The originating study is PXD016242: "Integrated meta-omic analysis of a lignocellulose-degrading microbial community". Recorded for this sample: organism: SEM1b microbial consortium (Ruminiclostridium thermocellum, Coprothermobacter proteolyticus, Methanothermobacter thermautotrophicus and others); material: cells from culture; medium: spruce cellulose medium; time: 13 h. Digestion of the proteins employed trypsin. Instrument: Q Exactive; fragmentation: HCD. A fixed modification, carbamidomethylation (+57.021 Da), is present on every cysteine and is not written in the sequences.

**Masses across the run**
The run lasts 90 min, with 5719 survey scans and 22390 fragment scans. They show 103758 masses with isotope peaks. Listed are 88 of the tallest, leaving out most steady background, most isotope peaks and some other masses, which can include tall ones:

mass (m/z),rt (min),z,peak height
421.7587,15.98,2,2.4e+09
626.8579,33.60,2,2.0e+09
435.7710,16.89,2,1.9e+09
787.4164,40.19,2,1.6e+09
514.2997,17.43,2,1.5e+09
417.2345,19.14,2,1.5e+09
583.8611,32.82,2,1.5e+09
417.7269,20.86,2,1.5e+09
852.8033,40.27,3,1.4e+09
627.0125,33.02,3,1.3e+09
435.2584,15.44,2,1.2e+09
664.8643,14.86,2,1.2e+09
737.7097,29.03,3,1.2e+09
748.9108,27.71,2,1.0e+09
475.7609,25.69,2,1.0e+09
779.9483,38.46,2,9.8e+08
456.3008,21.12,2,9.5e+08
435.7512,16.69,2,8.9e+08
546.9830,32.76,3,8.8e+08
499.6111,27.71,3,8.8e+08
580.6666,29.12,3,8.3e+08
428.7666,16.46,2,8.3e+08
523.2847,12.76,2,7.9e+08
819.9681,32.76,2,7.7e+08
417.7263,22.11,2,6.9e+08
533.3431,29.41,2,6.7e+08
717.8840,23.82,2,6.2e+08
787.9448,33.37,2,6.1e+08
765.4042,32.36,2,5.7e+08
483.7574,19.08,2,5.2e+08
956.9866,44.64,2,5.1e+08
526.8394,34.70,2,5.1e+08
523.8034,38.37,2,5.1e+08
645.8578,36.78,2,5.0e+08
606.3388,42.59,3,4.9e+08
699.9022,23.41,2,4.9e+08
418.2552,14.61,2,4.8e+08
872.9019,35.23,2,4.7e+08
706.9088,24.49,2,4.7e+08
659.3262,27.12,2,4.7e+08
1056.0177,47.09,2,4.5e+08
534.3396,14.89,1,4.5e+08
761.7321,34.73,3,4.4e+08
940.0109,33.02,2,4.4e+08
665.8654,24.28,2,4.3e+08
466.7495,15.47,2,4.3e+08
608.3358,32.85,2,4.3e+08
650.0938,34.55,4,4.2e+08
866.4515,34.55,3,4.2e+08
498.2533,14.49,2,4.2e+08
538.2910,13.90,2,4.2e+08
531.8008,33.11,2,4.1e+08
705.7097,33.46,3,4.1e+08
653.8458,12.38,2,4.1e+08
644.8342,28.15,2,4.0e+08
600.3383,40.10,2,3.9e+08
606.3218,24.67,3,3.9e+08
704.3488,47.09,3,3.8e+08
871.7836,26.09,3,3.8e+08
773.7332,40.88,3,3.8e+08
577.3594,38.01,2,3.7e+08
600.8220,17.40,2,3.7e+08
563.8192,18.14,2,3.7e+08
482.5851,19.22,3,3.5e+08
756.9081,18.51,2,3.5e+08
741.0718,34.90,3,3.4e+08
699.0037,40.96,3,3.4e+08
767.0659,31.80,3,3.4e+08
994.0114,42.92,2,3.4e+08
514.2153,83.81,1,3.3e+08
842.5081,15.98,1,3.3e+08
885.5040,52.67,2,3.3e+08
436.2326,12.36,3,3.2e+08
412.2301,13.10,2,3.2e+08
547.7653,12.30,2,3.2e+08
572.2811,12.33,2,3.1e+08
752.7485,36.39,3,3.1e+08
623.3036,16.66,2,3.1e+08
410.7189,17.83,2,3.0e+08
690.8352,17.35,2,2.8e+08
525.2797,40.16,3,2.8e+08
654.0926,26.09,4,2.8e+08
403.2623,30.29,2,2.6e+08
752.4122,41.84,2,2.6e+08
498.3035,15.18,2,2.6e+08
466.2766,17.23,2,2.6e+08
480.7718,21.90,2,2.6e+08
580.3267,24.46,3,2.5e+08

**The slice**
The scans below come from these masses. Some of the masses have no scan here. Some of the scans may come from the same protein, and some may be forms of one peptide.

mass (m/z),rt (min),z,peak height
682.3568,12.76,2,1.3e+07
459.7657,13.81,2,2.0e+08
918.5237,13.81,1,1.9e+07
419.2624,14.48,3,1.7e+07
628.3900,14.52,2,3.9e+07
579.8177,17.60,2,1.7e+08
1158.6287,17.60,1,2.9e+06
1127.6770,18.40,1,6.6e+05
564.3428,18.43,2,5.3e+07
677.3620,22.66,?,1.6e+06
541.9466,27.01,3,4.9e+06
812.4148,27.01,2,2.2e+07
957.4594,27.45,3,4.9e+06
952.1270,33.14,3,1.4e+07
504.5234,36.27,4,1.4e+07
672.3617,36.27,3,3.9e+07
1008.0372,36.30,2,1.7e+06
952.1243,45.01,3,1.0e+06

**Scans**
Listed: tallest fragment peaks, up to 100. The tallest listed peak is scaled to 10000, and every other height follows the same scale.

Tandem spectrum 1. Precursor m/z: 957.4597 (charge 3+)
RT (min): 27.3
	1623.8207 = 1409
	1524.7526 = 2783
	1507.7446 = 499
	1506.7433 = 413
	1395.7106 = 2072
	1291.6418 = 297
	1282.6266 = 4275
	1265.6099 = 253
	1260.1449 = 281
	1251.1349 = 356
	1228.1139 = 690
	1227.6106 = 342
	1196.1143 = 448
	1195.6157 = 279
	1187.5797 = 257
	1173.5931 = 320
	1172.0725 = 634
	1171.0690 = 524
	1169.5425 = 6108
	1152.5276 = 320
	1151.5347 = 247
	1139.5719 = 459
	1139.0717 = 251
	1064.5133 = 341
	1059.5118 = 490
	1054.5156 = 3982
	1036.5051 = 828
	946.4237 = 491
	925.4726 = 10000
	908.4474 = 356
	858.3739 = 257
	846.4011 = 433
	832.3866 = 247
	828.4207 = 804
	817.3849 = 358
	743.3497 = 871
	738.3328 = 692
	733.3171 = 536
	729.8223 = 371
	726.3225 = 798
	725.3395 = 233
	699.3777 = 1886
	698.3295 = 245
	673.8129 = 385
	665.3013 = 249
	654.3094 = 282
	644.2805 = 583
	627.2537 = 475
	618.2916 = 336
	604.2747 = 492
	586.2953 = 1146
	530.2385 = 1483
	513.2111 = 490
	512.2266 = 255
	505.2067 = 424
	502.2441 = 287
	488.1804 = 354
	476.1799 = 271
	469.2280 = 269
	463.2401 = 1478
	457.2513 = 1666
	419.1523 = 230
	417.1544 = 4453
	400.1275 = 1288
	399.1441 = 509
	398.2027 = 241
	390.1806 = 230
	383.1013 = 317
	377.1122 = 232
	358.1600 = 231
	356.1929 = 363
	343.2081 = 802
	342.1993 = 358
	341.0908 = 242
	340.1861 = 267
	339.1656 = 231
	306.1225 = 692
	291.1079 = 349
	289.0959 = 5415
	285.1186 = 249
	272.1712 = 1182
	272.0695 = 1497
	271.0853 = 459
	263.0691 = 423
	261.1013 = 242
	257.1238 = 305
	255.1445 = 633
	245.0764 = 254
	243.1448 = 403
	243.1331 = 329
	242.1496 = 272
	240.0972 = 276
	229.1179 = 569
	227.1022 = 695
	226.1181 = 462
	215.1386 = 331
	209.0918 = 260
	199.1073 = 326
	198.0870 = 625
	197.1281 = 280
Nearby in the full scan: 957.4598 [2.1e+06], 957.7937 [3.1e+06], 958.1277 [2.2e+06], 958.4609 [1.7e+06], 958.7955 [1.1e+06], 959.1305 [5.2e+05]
What each peak is: y2 272.1712, y3 343.2081, y4 457.2513, y5 586.2953, y6 699.3777, y7 828.4207, y8 925.4726, y8++ 463.2401, y9 1054.5156, y10 1169.5425, y11 1282.6266, y12 1395.7106, y13 1524.7526, y14 1623.8207, y18++ 1064.5133, y20++ 1171.0690, y21++ 1227.6106, y22++ 1291.6418, b2 289.0959, b3 417.1544, b4 530.2385, b5 644.2805, b6 743.3497, b7 858.3739, b11++ 673.8129, b12++ 738.3328, y2-NH3 255.1445, y8-NH3 908.4474, y9-H2O 1036.5051, y10-H2O 1151.5347, y11-NH3 1265.6099, y13-H2O 1506.7433, y20-CH4SO++ 1139.0717, y21-CH4SO++ 1195.6157, b2-H2O 271.0853, b2-NH3 272.0695, b3-H2O 399.1441, b3-NH3 400.1275, b4-H2O 512.2266, b4-NH3 513.2111, b5-NH3 627.2537, b6-H2O 725.3395, b6-NH3 726.3225, b11-NH3++ 665.3013, b12-NH3++ 729.8223, a2 261.1013, a4 502.2441, EP-CO internal 199.1073, EP-H2O internal 209.0918, EI-CO internal 215.1386, EP internal 227.1022, VE internal 229.1179, QL internal 242.1496, EI internal 243.1331, NK internal 243.1448, DE internal 245.0764, QQ internal 257.1238, DM(+15.99) internal 263.0691, PEL internal 340.1861, VEI internal 342.1993, QLN internal 356.1929, IDE internal 358.1600, DM(+15.99)N internal 377.1122, M(+15.99)NK internal 390.1806, EPEL internal 469.2280, NVDM(+15.99) internal 476.1799, DM(+15.99)NK internal 505.2067, PELENA internal 654.3094, y20-CH4SO++ M+1 1139.5719, y21-CH4SO++ M+1 1196.1143, y21++ M+1 1228.1139, y13-H2O M+1 1507.7446
What it could be:
  CQQLNVDM(+15.99)NKVEIIDEPELENAPR (0.99)

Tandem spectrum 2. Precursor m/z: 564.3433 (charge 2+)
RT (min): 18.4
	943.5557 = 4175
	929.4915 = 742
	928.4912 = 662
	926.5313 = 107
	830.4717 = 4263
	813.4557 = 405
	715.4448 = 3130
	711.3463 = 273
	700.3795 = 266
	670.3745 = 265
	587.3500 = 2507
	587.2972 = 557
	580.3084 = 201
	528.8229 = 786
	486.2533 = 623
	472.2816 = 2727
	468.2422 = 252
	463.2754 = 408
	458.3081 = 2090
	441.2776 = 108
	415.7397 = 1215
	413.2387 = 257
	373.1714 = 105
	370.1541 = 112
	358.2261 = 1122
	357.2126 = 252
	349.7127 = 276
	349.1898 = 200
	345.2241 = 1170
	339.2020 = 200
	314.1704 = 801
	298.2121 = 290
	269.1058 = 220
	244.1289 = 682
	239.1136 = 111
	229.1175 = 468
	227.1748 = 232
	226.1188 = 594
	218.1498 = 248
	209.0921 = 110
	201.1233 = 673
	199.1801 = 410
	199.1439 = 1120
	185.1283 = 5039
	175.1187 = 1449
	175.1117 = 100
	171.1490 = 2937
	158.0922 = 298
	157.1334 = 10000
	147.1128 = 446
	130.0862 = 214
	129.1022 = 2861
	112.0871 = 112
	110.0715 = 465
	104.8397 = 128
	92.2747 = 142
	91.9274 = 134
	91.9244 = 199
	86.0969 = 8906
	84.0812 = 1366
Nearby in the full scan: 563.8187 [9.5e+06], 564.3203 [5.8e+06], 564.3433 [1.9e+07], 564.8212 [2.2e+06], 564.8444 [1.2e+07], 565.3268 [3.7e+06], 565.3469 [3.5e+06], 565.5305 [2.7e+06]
What each peak is: y1 175.1187, y3 345.2241, y4 458.3081, y5 587.3500, y6 715.4448, y6++ 358.2261, y7 830.4717, y7++ 415.7397, y8 943.5557, y8++ 472.2816, y9++ 528.8229, b2 185.1283, b3 298.2121, b4 413.2387, b6 670.3745, y1-NH3 158.0922, y4-NH3 441.2776, y6-NH3++ 349.7127, y8-NH3 926.5313, y8-H2O++ 463.2754, a2 157.1334, IL-CO internal 199.1801, LD-CO internal 201.1233, IL internal 227.1748, LD internal 229.1175, DK internal 244.1289, LDK internal 357.2126, DKE internal 373.1714, LDKE internal 486.2533, K-NH3 immonium 84.0812, L/I immonium 86.0969, R-NH3 immonium 112.0871
What it could be:
  AILDKEIGLR (0.99)
Likely co-fragmented peptide: VVDLITHMAK (2+), giving y1 147.1128, b2 199.1439, y2 218.1498, b3 314.1704, y3 349.1898, y5 587.2972, y6 700.3795, y8 928.4912

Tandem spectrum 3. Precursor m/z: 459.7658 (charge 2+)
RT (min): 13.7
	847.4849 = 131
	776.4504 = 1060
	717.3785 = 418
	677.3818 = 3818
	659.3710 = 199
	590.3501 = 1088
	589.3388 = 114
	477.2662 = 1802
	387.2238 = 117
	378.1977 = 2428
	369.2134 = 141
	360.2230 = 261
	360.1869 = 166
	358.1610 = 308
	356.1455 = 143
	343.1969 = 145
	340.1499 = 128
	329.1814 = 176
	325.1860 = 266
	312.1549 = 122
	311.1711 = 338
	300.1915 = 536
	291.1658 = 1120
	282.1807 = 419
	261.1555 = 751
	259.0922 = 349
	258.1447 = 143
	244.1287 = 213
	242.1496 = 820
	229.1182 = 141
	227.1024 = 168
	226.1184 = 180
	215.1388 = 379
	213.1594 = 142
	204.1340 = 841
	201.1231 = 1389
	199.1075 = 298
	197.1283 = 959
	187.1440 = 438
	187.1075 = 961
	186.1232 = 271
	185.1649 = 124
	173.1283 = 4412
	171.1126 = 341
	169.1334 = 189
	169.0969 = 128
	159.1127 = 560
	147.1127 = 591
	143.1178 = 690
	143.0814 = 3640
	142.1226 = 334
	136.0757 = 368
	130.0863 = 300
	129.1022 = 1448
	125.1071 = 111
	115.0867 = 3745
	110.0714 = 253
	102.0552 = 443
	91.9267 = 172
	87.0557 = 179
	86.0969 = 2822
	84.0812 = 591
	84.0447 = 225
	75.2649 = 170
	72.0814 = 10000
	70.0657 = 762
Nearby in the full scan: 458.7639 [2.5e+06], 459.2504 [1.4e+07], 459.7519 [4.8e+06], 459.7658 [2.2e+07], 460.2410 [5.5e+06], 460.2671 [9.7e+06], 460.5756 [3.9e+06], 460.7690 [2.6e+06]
What each peak is: y1 147.1127, y2 204.1340, y3 291.1658, y4 378.1977, y5 477.2662, y6 590.3501, y7 677.3818, y8 776.4504, y9 847.4849, b2 143.0814, b3 242.1496, b4 329.1814, y1-H2O 129.1022, y1-NH3 130.0863, y2-H2O 186.1232, y2-NH3 187.1075, y4-H2O 360.1869, y7-H2O 659.3710, b4-H2O 311.1711, a2 115.0867, AV-CO internal 143.1178, AV internal 171.1126, SL-CO internal 173.1283, LV-CO internal 185.1649, SL internal 201.1231, LV internal 213.1594, AVS internal 258.1447, VSL-H2O internal 282.1807, VSL internal 300.1915, SLVS internal 387.2238, V immonium 72.0814, K-NH3 immonium 84.0812, L/I immonium 86.0969
What it could be:
  AAVSLVSSGK (0.99)

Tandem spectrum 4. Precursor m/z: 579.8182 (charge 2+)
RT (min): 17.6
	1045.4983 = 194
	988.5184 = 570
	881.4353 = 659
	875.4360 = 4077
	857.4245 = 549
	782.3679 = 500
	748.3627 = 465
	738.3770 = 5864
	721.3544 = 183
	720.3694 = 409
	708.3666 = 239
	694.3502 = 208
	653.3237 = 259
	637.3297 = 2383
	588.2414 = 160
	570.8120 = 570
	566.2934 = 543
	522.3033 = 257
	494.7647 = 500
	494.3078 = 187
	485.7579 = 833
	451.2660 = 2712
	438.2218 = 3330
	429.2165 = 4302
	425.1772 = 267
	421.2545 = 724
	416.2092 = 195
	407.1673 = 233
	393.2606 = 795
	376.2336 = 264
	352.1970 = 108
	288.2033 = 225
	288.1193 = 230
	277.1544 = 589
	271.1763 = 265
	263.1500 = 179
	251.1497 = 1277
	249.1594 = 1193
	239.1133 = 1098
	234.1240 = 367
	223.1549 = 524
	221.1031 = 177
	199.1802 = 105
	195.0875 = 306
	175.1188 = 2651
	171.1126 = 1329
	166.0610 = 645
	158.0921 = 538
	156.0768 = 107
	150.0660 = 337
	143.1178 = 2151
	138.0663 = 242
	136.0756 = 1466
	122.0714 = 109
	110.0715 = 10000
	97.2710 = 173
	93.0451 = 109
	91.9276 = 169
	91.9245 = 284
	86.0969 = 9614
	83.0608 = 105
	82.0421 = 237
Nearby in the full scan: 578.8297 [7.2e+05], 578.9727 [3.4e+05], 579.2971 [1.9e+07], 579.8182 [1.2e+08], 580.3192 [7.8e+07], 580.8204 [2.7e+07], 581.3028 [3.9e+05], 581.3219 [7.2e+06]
What each peak is: y1 175.1188, y2 288.2033, y3 451.2660, y4 566.2934, y5 637.3297, y6 738.3770, y7 875.4360, y7++ 438.2218, y8 988.5184, y8++ 494.7647, b2 171.1126, b4 421.2545, b5 522.3033, b7 708.3666, y1-NH3 158.0921, y2-NH3 271.1763, y6-H2O 720.3694, y6-NH3 721.3544, y7-H2O 857.4245, y7-H2O++ 429.2165, y8-H2O++ 485.7579, a2 143.1178, a4 393.2606, a5 494.3078, prec-H2O++ 570.8120, HT-H2O internal 221.1031, IH-CO internal 223.1549, HT internal 239.1133, YL-CO internal 249.1594, IH internal 251.1497, YL internal 277.1544, TAD internal 288.1193, IHT internal 352.1970, HTAD internal 425.1772, L/I immonium 86.0969, H immonium 110.0715, Y immonium 136.0756
What it could be:
  GLIHTADYLR (0.99)

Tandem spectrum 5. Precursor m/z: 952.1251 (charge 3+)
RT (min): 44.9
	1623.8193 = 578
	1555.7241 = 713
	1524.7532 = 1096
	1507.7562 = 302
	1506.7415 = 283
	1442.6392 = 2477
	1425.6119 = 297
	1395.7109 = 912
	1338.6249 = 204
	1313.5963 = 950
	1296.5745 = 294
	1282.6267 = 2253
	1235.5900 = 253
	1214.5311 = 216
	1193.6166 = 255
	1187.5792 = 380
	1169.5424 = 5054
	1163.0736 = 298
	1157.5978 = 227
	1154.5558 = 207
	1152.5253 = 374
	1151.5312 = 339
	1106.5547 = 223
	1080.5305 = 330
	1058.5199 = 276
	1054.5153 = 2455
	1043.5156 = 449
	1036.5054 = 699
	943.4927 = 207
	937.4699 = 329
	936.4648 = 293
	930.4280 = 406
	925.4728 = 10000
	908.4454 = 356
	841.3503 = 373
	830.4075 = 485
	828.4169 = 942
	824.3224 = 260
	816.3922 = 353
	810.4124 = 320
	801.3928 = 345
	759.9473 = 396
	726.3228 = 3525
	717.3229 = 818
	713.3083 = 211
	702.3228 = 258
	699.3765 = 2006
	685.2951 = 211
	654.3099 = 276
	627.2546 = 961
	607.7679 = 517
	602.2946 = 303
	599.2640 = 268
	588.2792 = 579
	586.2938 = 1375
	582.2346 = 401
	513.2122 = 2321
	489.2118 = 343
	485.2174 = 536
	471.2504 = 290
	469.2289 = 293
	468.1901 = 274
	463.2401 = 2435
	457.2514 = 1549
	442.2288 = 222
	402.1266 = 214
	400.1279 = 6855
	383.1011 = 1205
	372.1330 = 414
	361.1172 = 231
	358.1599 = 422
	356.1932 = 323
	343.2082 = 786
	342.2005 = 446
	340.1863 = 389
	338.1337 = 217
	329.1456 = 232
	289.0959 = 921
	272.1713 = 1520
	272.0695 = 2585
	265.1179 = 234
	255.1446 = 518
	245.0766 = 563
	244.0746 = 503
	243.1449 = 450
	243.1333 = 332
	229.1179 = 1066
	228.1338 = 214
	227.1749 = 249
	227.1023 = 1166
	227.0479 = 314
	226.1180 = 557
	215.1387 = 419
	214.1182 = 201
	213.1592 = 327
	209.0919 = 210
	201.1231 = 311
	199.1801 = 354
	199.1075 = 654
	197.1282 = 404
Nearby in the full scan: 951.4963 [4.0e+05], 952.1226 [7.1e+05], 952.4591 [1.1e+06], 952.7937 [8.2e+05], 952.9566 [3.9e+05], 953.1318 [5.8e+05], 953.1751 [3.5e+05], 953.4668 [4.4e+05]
Compared with scan 1, the neutral mass is about 16.00 Da lighter. The peaks in common include that scan's y8, y8++, y9, y10, y11, y12, y13 and y14. Shifted by that mass, divided by the ion's charge: scan 1's y20++ to 1163.0736.
What each peak is: y2 272.1713, y3 343.2082, y4 457.2514, y5 586.2938, y6 699.3765, y7 828.4169, y8 925.4728, y8++ 463.2401, y9 1054.5153, y10 1169.5424, y11 1282.6267, y12 1395.7109, y13 1524.7532, y14 1623.8193, y20++ 1163.0736, b2 289.0959, y2-NH3 255.1446, y7-H2O 810.4124, y8-NH3 908.4454, y9-H2O 1036.5054, y10-H2O 1151.5312, y10-NH3 1152.5253, y13-H2O 1506.7415, y20-NH3++ 1154.5558, b2-NH3 272.0695, b3-NH3 400.1279, b4-NH3 513.2122, b5-NH3 627.2546, b6-NH3 726.3228, b7-NH3 841.3503, b10-NH3 1214.5311, b10-NH3++ 607.7679, b11-NH3 1313.5963, b12-NH3 1442.6392, b13-NH3 1555.7241, EP-CO internal 199.1075, II-CO internal 199.1801, VE-CO internal 201.1231, EP-H2O internal 209.0919, NV internal 214.1182, EI-CO internal 215.1387, EP internal 227.1023, II internal 227.1749, LN internal 228.1338, VE internal 229.1179, EI internal 243.1333, NK internal 243.1449, DE internal 245.0766, NVD internal 329.1456, PEL internal 340.1863, VEI internal 342.2005, QLN internal 356.1932, IDE internal 358.1599, DMN internal 361.1172, LNVD internal 442.2288, EPEL internal 469.2289, DMNK internal 489.2118, PELENA internal 654.3099, y13-H2O M+1 1507.7562
What it could be:
  CQQLNVDMNKVEIIDEPELENAPR (0.98)

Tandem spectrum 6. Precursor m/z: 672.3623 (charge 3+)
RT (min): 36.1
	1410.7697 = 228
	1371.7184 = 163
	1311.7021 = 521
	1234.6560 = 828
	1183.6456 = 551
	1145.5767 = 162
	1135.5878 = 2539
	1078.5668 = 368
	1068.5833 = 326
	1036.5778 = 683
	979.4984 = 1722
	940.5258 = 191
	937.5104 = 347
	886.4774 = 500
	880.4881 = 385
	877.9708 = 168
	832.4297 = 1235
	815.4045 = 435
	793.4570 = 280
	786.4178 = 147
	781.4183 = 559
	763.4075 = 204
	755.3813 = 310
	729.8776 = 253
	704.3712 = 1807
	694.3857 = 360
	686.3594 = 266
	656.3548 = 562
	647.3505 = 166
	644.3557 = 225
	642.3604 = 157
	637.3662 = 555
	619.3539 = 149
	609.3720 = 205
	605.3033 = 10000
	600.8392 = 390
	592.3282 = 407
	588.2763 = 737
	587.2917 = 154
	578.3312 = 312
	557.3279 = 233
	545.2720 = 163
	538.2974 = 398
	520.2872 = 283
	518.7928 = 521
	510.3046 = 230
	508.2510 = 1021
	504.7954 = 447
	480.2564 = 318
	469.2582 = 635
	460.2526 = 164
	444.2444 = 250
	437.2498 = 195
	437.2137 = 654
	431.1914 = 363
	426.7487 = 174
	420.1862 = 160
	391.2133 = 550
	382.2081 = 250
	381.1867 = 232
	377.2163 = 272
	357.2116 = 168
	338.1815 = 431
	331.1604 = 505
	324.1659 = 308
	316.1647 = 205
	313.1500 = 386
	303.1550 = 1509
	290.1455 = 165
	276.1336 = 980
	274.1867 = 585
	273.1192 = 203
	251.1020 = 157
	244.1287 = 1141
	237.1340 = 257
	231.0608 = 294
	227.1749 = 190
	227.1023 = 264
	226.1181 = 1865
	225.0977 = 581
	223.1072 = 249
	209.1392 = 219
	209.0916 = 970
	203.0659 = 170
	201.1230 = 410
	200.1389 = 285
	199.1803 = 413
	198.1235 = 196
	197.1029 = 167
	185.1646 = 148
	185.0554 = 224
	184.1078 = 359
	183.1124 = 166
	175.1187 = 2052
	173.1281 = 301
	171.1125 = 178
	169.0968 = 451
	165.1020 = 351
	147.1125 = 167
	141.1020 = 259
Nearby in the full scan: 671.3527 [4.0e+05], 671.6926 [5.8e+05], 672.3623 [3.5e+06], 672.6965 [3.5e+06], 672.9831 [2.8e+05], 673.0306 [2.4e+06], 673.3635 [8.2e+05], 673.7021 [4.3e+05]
What each peak is: y1 175.1187, y2 290.1455, y3 437.2137, y4 508.2510, y5 605.3033, y5++ 303.1550, y6 704.3712, y7 832.4297, y8 979.4984, y9 1078.5668, y10 1135.5878, y11 1234.6560, y12 1371.7184, y12++ 686.3594, y13++ 729.8776, y14++ 786.4178, y16++ 886.4774, b2 244.1287, b3 331.1604, b4 444.2444, b5 557.3279, b6 644.3557, b7 781.4183, b7++ 391.2133, b8 880.4881, b9 937.5104, b9++ 469.2582, b10 1036.5778, b10++ 518.7928, b11 1183.6456, b11++ 592.3282, b12 1311.7021, b12++ 656.3548, b13 1410.7697, y2-NH3 273.1192, y3-NH3 420.1862, y5-H2O 587.2917, y5-NH3 588.2763, y7-NH3 815.4045, y16-NH3++ 877.9708, b2-H2O 226.1181, b2-NH3 227.1023, b3-H2O 313.1500, b7-H2O 763.4075, b7-H2O++ 382.2081, b9-H2O++ 460.2526, b12-H2O++ 647.3505, PA-CO internal 141.1020, PA internal 169.0968, SL-CO internal 173.1281, SL-H2O internal 183.1124, SH-CO internal 197.1029, LL-CO internal 199.1803, SL internal 201.1230, HV-CO internal 209.1392, SH internal 225.0977, LL internal 227.1749, HV internal 237.1340, FQ internal 276.1336, PAF internal 316.1647, SHV internal 324.1659, LSH internal 338.1815, SHVG internal 381.1867, PAFD internal 431.1914, LSHV internal 437.2498
What it could be:
  DKSLLSHVGVFQVPAFDR (0.99)

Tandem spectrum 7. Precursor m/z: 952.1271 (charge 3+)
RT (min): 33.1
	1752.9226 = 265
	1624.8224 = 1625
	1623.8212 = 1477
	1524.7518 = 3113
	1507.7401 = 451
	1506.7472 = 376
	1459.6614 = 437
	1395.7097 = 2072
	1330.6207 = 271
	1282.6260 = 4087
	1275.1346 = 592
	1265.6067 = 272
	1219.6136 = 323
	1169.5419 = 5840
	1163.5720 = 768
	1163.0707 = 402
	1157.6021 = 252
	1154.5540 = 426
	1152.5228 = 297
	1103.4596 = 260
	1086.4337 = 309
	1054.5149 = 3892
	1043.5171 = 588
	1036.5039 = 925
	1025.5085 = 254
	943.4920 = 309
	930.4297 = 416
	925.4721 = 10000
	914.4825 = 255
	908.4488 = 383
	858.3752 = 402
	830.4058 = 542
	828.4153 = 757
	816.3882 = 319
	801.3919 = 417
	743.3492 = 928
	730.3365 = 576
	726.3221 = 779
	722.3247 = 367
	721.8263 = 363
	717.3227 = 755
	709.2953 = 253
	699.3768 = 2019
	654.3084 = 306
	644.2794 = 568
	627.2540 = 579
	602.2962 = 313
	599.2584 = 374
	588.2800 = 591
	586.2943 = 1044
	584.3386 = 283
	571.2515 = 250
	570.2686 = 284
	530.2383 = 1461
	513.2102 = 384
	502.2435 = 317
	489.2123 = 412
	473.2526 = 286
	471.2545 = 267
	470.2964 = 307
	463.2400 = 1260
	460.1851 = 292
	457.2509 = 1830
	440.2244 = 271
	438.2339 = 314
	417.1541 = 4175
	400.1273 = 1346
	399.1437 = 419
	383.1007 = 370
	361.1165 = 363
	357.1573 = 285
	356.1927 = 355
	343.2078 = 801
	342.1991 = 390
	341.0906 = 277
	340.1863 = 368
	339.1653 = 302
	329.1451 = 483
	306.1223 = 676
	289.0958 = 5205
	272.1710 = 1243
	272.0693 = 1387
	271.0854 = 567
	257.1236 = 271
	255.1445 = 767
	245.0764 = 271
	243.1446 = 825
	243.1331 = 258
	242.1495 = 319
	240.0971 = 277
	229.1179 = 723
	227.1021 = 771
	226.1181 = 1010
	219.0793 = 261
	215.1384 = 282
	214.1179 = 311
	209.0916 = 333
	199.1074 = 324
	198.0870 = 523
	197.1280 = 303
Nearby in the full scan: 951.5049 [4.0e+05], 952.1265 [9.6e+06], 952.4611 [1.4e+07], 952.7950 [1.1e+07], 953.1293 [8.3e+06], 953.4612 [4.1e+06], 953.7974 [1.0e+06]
The same precursor as scan 5, but 12 min earlier. Shared peaks include that scan's y8++, y9, y10, y11, y12, y13, y14 and y20++.
What each peak is: y2 272.1710, y3 343.2078, y4 457.2509, y5 586.2943, y6 699.3768, y7 828.4153, y8 925.4721, y8++ 463.2400, y9 1054.5149, y10 1169.5419, y11 1282.6260, y12 1395.7097, y13 1524.7518, y14 1623.8212, y20++ 1163.0707, y21++ 1219.6136, b2 289.0958, b3 417.1541, b4 530.2383, b5 644.2794, b6 743.3492, b7 858.3752, b9 1103.4596, b11 1330.6207, b12 1459.6614, b12++ 730.3365, y2-NH3 255.1445, y4-NH3 440.2244, y8-NH3 908.4488, y9-H2O 1036.5039, y10-NH3 1152.5228, y11-NH3 1265.6067, y13-H2O 1506.7472, y20-NH3++ 1154.5540, y22-NH3++ 1275.1346, b2-H2O 271.0854, b2-NH3 272.0693, b3-H2O 399.1437, b3-NH3 400.1273, b4-NH3 513.2102, b5-NH3 627.2540, b6-NH3 726.3221, b9-NH3 1086.4337, b12-NH3++ 721.8263, a4 502.2435, EP-CO internal 199.1074, EP-H2O internal 209.0916, NV internal 214.1179, EI-CO internal 215.1384, EP internal 227.1021, VE internal 229.1179, QL internal 242.1495, EI internal 243.1331, NK internal 243.1446, DE internal 245.0764, QQ internal 257.1236, NVD internal 329.1451, PEL internal 340.1863, VEI internal 342.1991, QLN internal 356.1927, DMN internal 361.1165, NVDM internal 460.1851, KVEI internal 470.2964, NKVE internal 471.2545, MNKV internal 473.2526, DMNK internal 489.2123, PELENA internal 654.3084, b12-NH3++ M+1 722.3247, y20++ M+1 1163.5720, y13-H2O M+1 1507.7401, y14 M+1 1624.8224
What it could be:
  CQQLNVDMNKVEIIDEPELENAPR (0.99)

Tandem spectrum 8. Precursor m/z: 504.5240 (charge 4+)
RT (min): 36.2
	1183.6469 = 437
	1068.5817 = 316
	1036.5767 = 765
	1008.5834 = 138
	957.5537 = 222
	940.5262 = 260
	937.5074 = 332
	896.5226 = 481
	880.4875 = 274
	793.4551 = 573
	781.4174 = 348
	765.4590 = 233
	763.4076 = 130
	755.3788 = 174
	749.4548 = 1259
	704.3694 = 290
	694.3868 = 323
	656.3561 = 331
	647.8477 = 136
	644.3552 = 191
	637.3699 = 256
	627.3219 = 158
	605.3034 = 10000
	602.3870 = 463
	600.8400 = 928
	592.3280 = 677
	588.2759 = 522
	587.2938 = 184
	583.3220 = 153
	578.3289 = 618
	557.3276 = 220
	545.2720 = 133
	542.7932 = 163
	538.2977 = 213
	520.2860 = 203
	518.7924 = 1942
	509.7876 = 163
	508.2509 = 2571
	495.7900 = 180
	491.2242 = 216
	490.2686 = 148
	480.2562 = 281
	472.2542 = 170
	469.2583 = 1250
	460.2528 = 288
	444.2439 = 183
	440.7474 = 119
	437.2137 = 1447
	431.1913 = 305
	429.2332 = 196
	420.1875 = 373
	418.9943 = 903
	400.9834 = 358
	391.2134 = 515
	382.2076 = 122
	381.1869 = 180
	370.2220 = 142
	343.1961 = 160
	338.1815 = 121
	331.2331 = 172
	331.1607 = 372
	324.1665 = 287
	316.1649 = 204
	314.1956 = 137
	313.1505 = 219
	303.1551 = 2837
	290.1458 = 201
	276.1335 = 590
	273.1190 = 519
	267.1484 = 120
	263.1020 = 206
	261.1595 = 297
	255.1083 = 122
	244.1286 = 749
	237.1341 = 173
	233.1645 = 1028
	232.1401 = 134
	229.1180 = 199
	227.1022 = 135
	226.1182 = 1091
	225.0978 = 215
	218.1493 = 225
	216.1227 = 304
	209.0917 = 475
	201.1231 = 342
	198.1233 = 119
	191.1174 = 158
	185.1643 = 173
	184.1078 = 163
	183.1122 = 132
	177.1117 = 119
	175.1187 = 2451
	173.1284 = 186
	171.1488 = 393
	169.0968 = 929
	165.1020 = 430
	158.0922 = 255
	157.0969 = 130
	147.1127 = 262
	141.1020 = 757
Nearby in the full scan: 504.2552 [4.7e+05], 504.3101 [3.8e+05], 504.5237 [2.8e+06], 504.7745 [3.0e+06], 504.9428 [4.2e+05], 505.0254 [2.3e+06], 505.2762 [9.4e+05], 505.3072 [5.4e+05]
Same neutral mass as scan 6, in a different charge state and at about the same time. Recurring here: scan 6's b12++, y1, y2, y3, y4, y5, y5++ and y6.
What each peak is: y1 175.1187, y2 290.1458, y3 437.2137, y4 508.2509, y5 605.3034, y5++ 303.1551, y6 704.3694, b2 244.1286, b3 331.1607, b4 444.2439, b5 557.3276, b6 644.3552, b7 781.4174, b7++ 391.2134, b8 880.4875, b8++ 440.7474, b9 937.5074, b9++ 469.2583, b10 1036.5767, b10++ 518.7924, b11 1183.6469, b11++ 592.3280, b12++ 656.3561, y1-NH3 158.0922, y2-NH3 273.1190, y3-NH3 420.1875, y4-NH3 491.2242, y5-H2O 587.2938, y5-NH3 588.2759, b2-H2O 226.1182, b2-NH3 227.1022, b3-H2O 313.1505, b7-H2O 763.4076, b7-H2O++ 382.2076, b9-H2O++ 460.2528, b10-H2O++ 509.7876, b11-H2O++ 583.3220, b12-NH3++ 647.8477, a10 1008.5834, PA-CO internal 141.1020, VG internal 157.0969, PA internal 169.0968, SL-CO internal 173.1284, SL-H2O internal 183.1122, SL internal 201.1231, SH internal 225.0978, HV internal 237.1341, FD internal 263.1020, FQ internal 276.1335, PAF internal 316.1649, SHV internal 324.1665, LSH internal 338.1815, SHVG internal 381.1869, PAFD internal 431.1913, FQVP internal 472.2542
What it could be:
  DKSLLSHVGVFQVPAFDR (0.99)
Likely co-fragmented peptide: IFFGTLAIK (2+), giving y1 147.1127, b2 261.1595, y3 331.2331, y6 602.3870, y7 749.4548, y8 896.5226

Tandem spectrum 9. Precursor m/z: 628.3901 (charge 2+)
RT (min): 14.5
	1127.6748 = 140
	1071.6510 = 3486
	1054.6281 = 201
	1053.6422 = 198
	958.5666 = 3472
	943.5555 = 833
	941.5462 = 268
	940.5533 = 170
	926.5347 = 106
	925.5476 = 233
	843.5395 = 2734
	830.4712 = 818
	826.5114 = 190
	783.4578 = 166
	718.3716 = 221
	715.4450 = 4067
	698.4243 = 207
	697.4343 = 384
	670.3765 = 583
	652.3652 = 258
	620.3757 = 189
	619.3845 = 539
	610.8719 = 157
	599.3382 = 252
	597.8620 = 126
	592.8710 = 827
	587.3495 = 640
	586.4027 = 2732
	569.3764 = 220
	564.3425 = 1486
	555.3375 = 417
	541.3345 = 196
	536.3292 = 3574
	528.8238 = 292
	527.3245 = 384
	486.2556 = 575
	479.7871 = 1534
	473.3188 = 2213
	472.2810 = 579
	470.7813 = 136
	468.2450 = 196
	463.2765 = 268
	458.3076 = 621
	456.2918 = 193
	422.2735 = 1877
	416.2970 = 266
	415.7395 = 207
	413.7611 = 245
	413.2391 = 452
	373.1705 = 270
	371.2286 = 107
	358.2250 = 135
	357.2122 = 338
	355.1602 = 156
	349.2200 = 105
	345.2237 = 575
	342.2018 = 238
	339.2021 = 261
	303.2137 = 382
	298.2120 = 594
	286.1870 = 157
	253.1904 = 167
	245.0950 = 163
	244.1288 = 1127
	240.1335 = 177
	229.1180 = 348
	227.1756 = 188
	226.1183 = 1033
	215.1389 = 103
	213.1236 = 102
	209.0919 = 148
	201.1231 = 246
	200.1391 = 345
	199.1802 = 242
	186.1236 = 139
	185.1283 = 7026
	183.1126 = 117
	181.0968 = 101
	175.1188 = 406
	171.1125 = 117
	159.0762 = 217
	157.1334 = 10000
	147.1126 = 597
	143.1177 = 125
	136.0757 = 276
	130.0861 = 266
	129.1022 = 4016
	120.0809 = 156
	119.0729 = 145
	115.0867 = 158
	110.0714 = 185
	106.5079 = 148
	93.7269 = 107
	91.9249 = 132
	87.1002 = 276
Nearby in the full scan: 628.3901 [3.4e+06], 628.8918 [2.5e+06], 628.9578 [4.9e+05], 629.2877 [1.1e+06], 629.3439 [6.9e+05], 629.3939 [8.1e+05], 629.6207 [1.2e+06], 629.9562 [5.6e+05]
Relative to scan 2, this peptide measures about 128.09 Da heavier. Shared peaks include scan 2's b2, b3, b4 and b6. Shifted by that mass: scan 2's y1 to 303.2137 (y2 here), y3 to 473.3188 (y4 here), y4 to 586.4027 (y5 here), y5 to 715.4450 (y6 here), y6 to 843.5395 (y7 here).
What each peak is: y1 147.1126, y2 303.2137, y3 416.2970, y4 473.3188, y5 586.4027, y6 715.4450, y6++ 358.2250, y7 843.5395, y7++ 422.2735, y8 958.5666, y8++ 479.7871, y9 1071.6510, y9++ 536.3292, y10++ 592.8710, b2 185.1283, b3 298.2120, b4 413.2391, b5 541.3345, b6 670.3765, b7 783.4578, b10++ 555.3375, y1-H2O 129.1022, y1-NH3 130.0861, y2-NH3 286.1870, y4-NH3 456.2918, y5-NH3 569.3764, y6-H2O 697.4343, y6-NH3 698.4243, y6-H2O++ 349.2200, y7-NH3 826.5114, y7-NH3++ 413.7611, y8-H2O 940.5533, y8-NH3 941.5462, y8-H2O++ 470.7813, y9-H2O 1053.6422, y9-NH3 1054.6281, y9-H2O++ 527.3245, b6-H2O 652.3652, a2 157.1334, prec-H2O++ 619.3845, IG-CO internal 143.1177, IG internal 171.1125, IL-CO internal 199.1802, LD-CO internal 201.1231, IL internal 227.1756, LD internal 229.1180, DK internal 244.1288, ILD internal 342.2018, DKE-H2O internal 355.1602, LDK internal 357.2122, KEI internal 371.2286, DKE internal 373.1705, LDKE internal 486.2556
What it could be:
  AILDKEIGLRK (0.99)

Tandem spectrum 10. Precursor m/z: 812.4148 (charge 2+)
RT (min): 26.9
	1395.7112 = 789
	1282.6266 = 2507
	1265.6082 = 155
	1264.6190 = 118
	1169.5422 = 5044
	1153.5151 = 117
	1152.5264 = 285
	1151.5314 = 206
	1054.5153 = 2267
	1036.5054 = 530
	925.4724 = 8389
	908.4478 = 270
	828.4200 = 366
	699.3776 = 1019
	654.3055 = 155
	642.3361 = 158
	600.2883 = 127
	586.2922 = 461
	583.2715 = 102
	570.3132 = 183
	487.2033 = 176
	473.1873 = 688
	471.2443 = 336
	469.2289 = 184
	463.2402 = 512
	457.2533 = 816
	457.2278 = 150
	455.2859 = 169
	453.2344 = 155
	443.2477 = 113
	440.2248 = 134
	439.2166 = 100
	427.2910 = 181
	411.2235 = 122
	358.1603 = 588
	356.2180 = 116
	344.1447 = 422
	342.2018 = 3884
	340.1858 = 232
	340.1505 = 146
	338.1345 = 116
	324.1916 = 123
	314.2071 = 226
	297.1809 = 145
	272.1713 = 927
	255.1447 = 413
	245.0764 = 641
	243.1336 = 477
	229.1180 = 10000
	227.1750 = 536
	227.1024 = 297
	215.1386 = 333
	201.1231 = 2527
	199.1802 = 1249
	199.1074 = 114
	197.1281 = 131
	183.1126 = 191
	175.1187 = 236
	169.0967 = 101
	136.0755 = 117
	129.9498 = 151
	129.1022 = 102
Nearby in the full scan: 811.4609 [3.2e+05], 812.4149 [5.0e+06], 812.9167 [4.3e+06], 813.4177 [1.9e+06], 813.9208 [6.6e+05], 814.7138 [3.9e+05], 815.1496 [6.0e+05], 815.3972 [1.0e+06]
Against scan 5, this peptide measures about 1230.54 Da lighter. Shared peaks include that scan's y6, y7, y8, y8++, y9, y10, y11 and y12.
What each peak is: y1 175.1187, y2 272.1713, y4 457.2533, y5 586.2922, y6 699.3776, y7 828.4200, y8 925.4724, y8++ 463.2402, y9 1054.5153, y10 1169.5422, y11 1282.6266, y12 1395.7112, b2 229.1180, b3 342.2018, b4 455.2859, b5 570.3132, y2-NH3 255.1447, y4-NH3 440.2248, y8-NH3 908.4478, y9-H2O 1036.5054, y10-H2O 1151.5314, y11-NH3 1265.6082, b3-H2O 324.1916, a2 201.1231, a3 314.2071, a4 427.2910, AP internal 169.0967, EP-CO internal 199.1074, II-CO internal 199.1802, EI-CO internal 215.1386, EP internal 227.1024, II internal 227.1750, EI internal 243.1336, DE internal 245.0764, IDE-H2O internal 340.1505, PEL internal 340.1858, EII internal 356.2180, IDE internal 358.1603, EPEL internal 469.2289, EIID internal 471.2443, PELEN internal 583.2715, PELENA internal 654.3055, y10-H2O M+1 1152.5264
What it could be:
  VEIIDEPELENAPR (0.99)

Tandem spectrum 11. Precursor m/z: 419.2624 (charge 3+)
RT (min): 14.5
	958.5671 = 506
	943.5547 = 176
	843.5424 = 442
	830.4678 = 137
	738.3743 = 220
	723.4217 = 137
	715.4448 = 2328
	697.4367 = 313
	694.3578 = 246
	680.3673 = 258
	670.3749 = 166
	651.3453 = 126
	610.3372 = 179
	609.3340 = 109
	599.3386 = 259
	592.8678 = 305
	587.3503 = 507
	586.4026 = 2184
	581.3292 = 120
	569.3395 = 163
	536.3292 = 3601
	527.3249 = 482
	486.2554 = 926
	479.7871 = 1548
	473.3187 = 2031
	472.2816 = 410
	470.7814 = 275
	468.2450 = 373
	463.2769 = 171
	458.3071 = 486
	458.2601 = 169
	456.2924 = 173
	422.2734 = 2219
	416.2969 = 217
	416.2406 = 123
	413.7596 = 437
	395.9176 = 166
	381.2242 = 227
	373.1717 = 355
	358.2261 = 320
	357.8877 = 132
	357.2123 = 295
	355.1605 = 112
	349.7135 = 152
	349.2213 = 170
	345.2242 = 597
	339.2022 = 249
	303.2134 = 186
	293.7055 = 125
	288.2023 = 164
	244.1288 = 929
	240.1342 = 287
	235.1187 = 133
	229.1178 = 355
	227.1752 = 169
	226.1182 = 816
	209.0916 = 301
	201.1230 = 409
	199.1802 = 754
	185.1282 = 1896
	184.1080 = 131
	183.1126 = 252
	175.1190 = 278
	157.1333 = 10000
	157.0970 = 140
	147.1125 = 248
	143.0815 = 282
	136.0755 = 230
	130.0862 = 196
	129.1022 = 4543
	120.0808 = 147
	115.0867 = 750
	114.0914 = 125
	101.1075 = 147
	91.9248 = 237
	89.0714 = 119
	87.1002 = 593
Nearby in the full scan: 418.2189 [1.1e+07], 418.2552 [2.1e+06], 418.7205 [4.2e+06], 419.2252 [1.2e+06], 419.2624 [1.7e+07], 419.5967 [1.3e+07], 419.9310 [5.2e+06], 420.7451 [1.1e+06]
The same neutral mass as scan 9, in a different charge state and at about the same time. The peaks in common include scan 9's y6, y6++, y7, y7++, y8, y8++, y9++ and y10++.
What each peak is: y1 147.1125, y2 303.2134, y3 416.2969, y4 473.3187, y5 586.4026, y5++ 293.7055, y6 715.4448, y6++ 358.2261, y7 843.5424, y7++ 422.2734, y8 958.5671, y8++ 479.7871, y9++ 536.3292, y9+++ 357.8877, y10++ 592.8678, b2 185.1282, b6 670.3749, y1-H2O 129.1022, y1-NH3 130.0862, y4-NH3 456.2924, y6-H2O 697.4367, y6-H2O++ 349.2213, y6-NH3++ 349.7135, y7-NH3++ 413.7596, y8-H2O++ 470.7814, y9-H2O++ 527.3249, a2 157.1333, IL-CO internal 199.1802, LD-CO internal 201.1230, IL internal 227.1752, LD internal 229.1178, DK internal 244.1288, DKE-H2O internal 355.1605, LDK internal 357.2123, DKE internal 373.1717, LDKE internal 486.2554, K immonium 101.1075
What it could be:
  AILDKEIGLRK (0.99)

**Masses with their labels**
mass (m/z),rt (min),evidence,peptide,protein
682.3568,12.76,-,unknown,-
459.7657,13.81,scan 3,AAVSLVSSGK,ptb2
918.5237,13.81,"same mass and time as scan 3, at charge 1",AAVSLVSSGK,ptb2
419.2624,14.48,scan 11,AILDKEIGLRK,ptb2
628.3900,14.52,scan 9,AILDKEIGLRK,ptb2
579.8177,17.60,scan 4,GLIHTADYLR,ptb2
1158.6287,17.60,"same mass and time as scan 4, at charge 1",GLIHTADYLR,ptb2
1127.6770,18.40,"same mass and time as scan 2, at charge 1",AILDKEIGLR,ptb2
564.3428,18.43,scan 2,AILDKEIGLR,ptb2
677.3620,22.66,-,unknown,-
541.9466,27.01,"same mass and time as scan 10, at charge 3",VEIIDEPELENAPR,ptb2
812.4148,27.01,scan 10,VEIIDEPELENAPR,ptb2
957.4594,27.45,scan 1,CQQLNVDM(+15.99)NKVEIIDEPELENAPR,ptb2
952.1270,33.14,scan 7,CQQLNVDMNKVEIIDEPELENAPR,ptb2
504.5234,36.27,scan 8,DKSLLSHVGVFQVPAFDR,ptb2
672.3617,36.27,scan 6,DKSLLSHVGVFQVPAFDR,ptb2
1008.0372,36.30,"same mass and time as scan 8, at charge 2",DKSLLSHVGVFQVPAFDR,ptb2
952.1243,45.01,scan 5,CQQLNVDMNKVEIIDEPELENAPR,ptb2

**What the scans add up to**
- Scans 1, 2, 3, 4, 5, 6, 7, 8, 9, 10 and 11: 7 peptides of Phosphate butyryltransferase (ptb2, B5YA15, Coprothermobacter proteolyticus). These scans cover residues 57-90 and 97-135 of its 303 residues.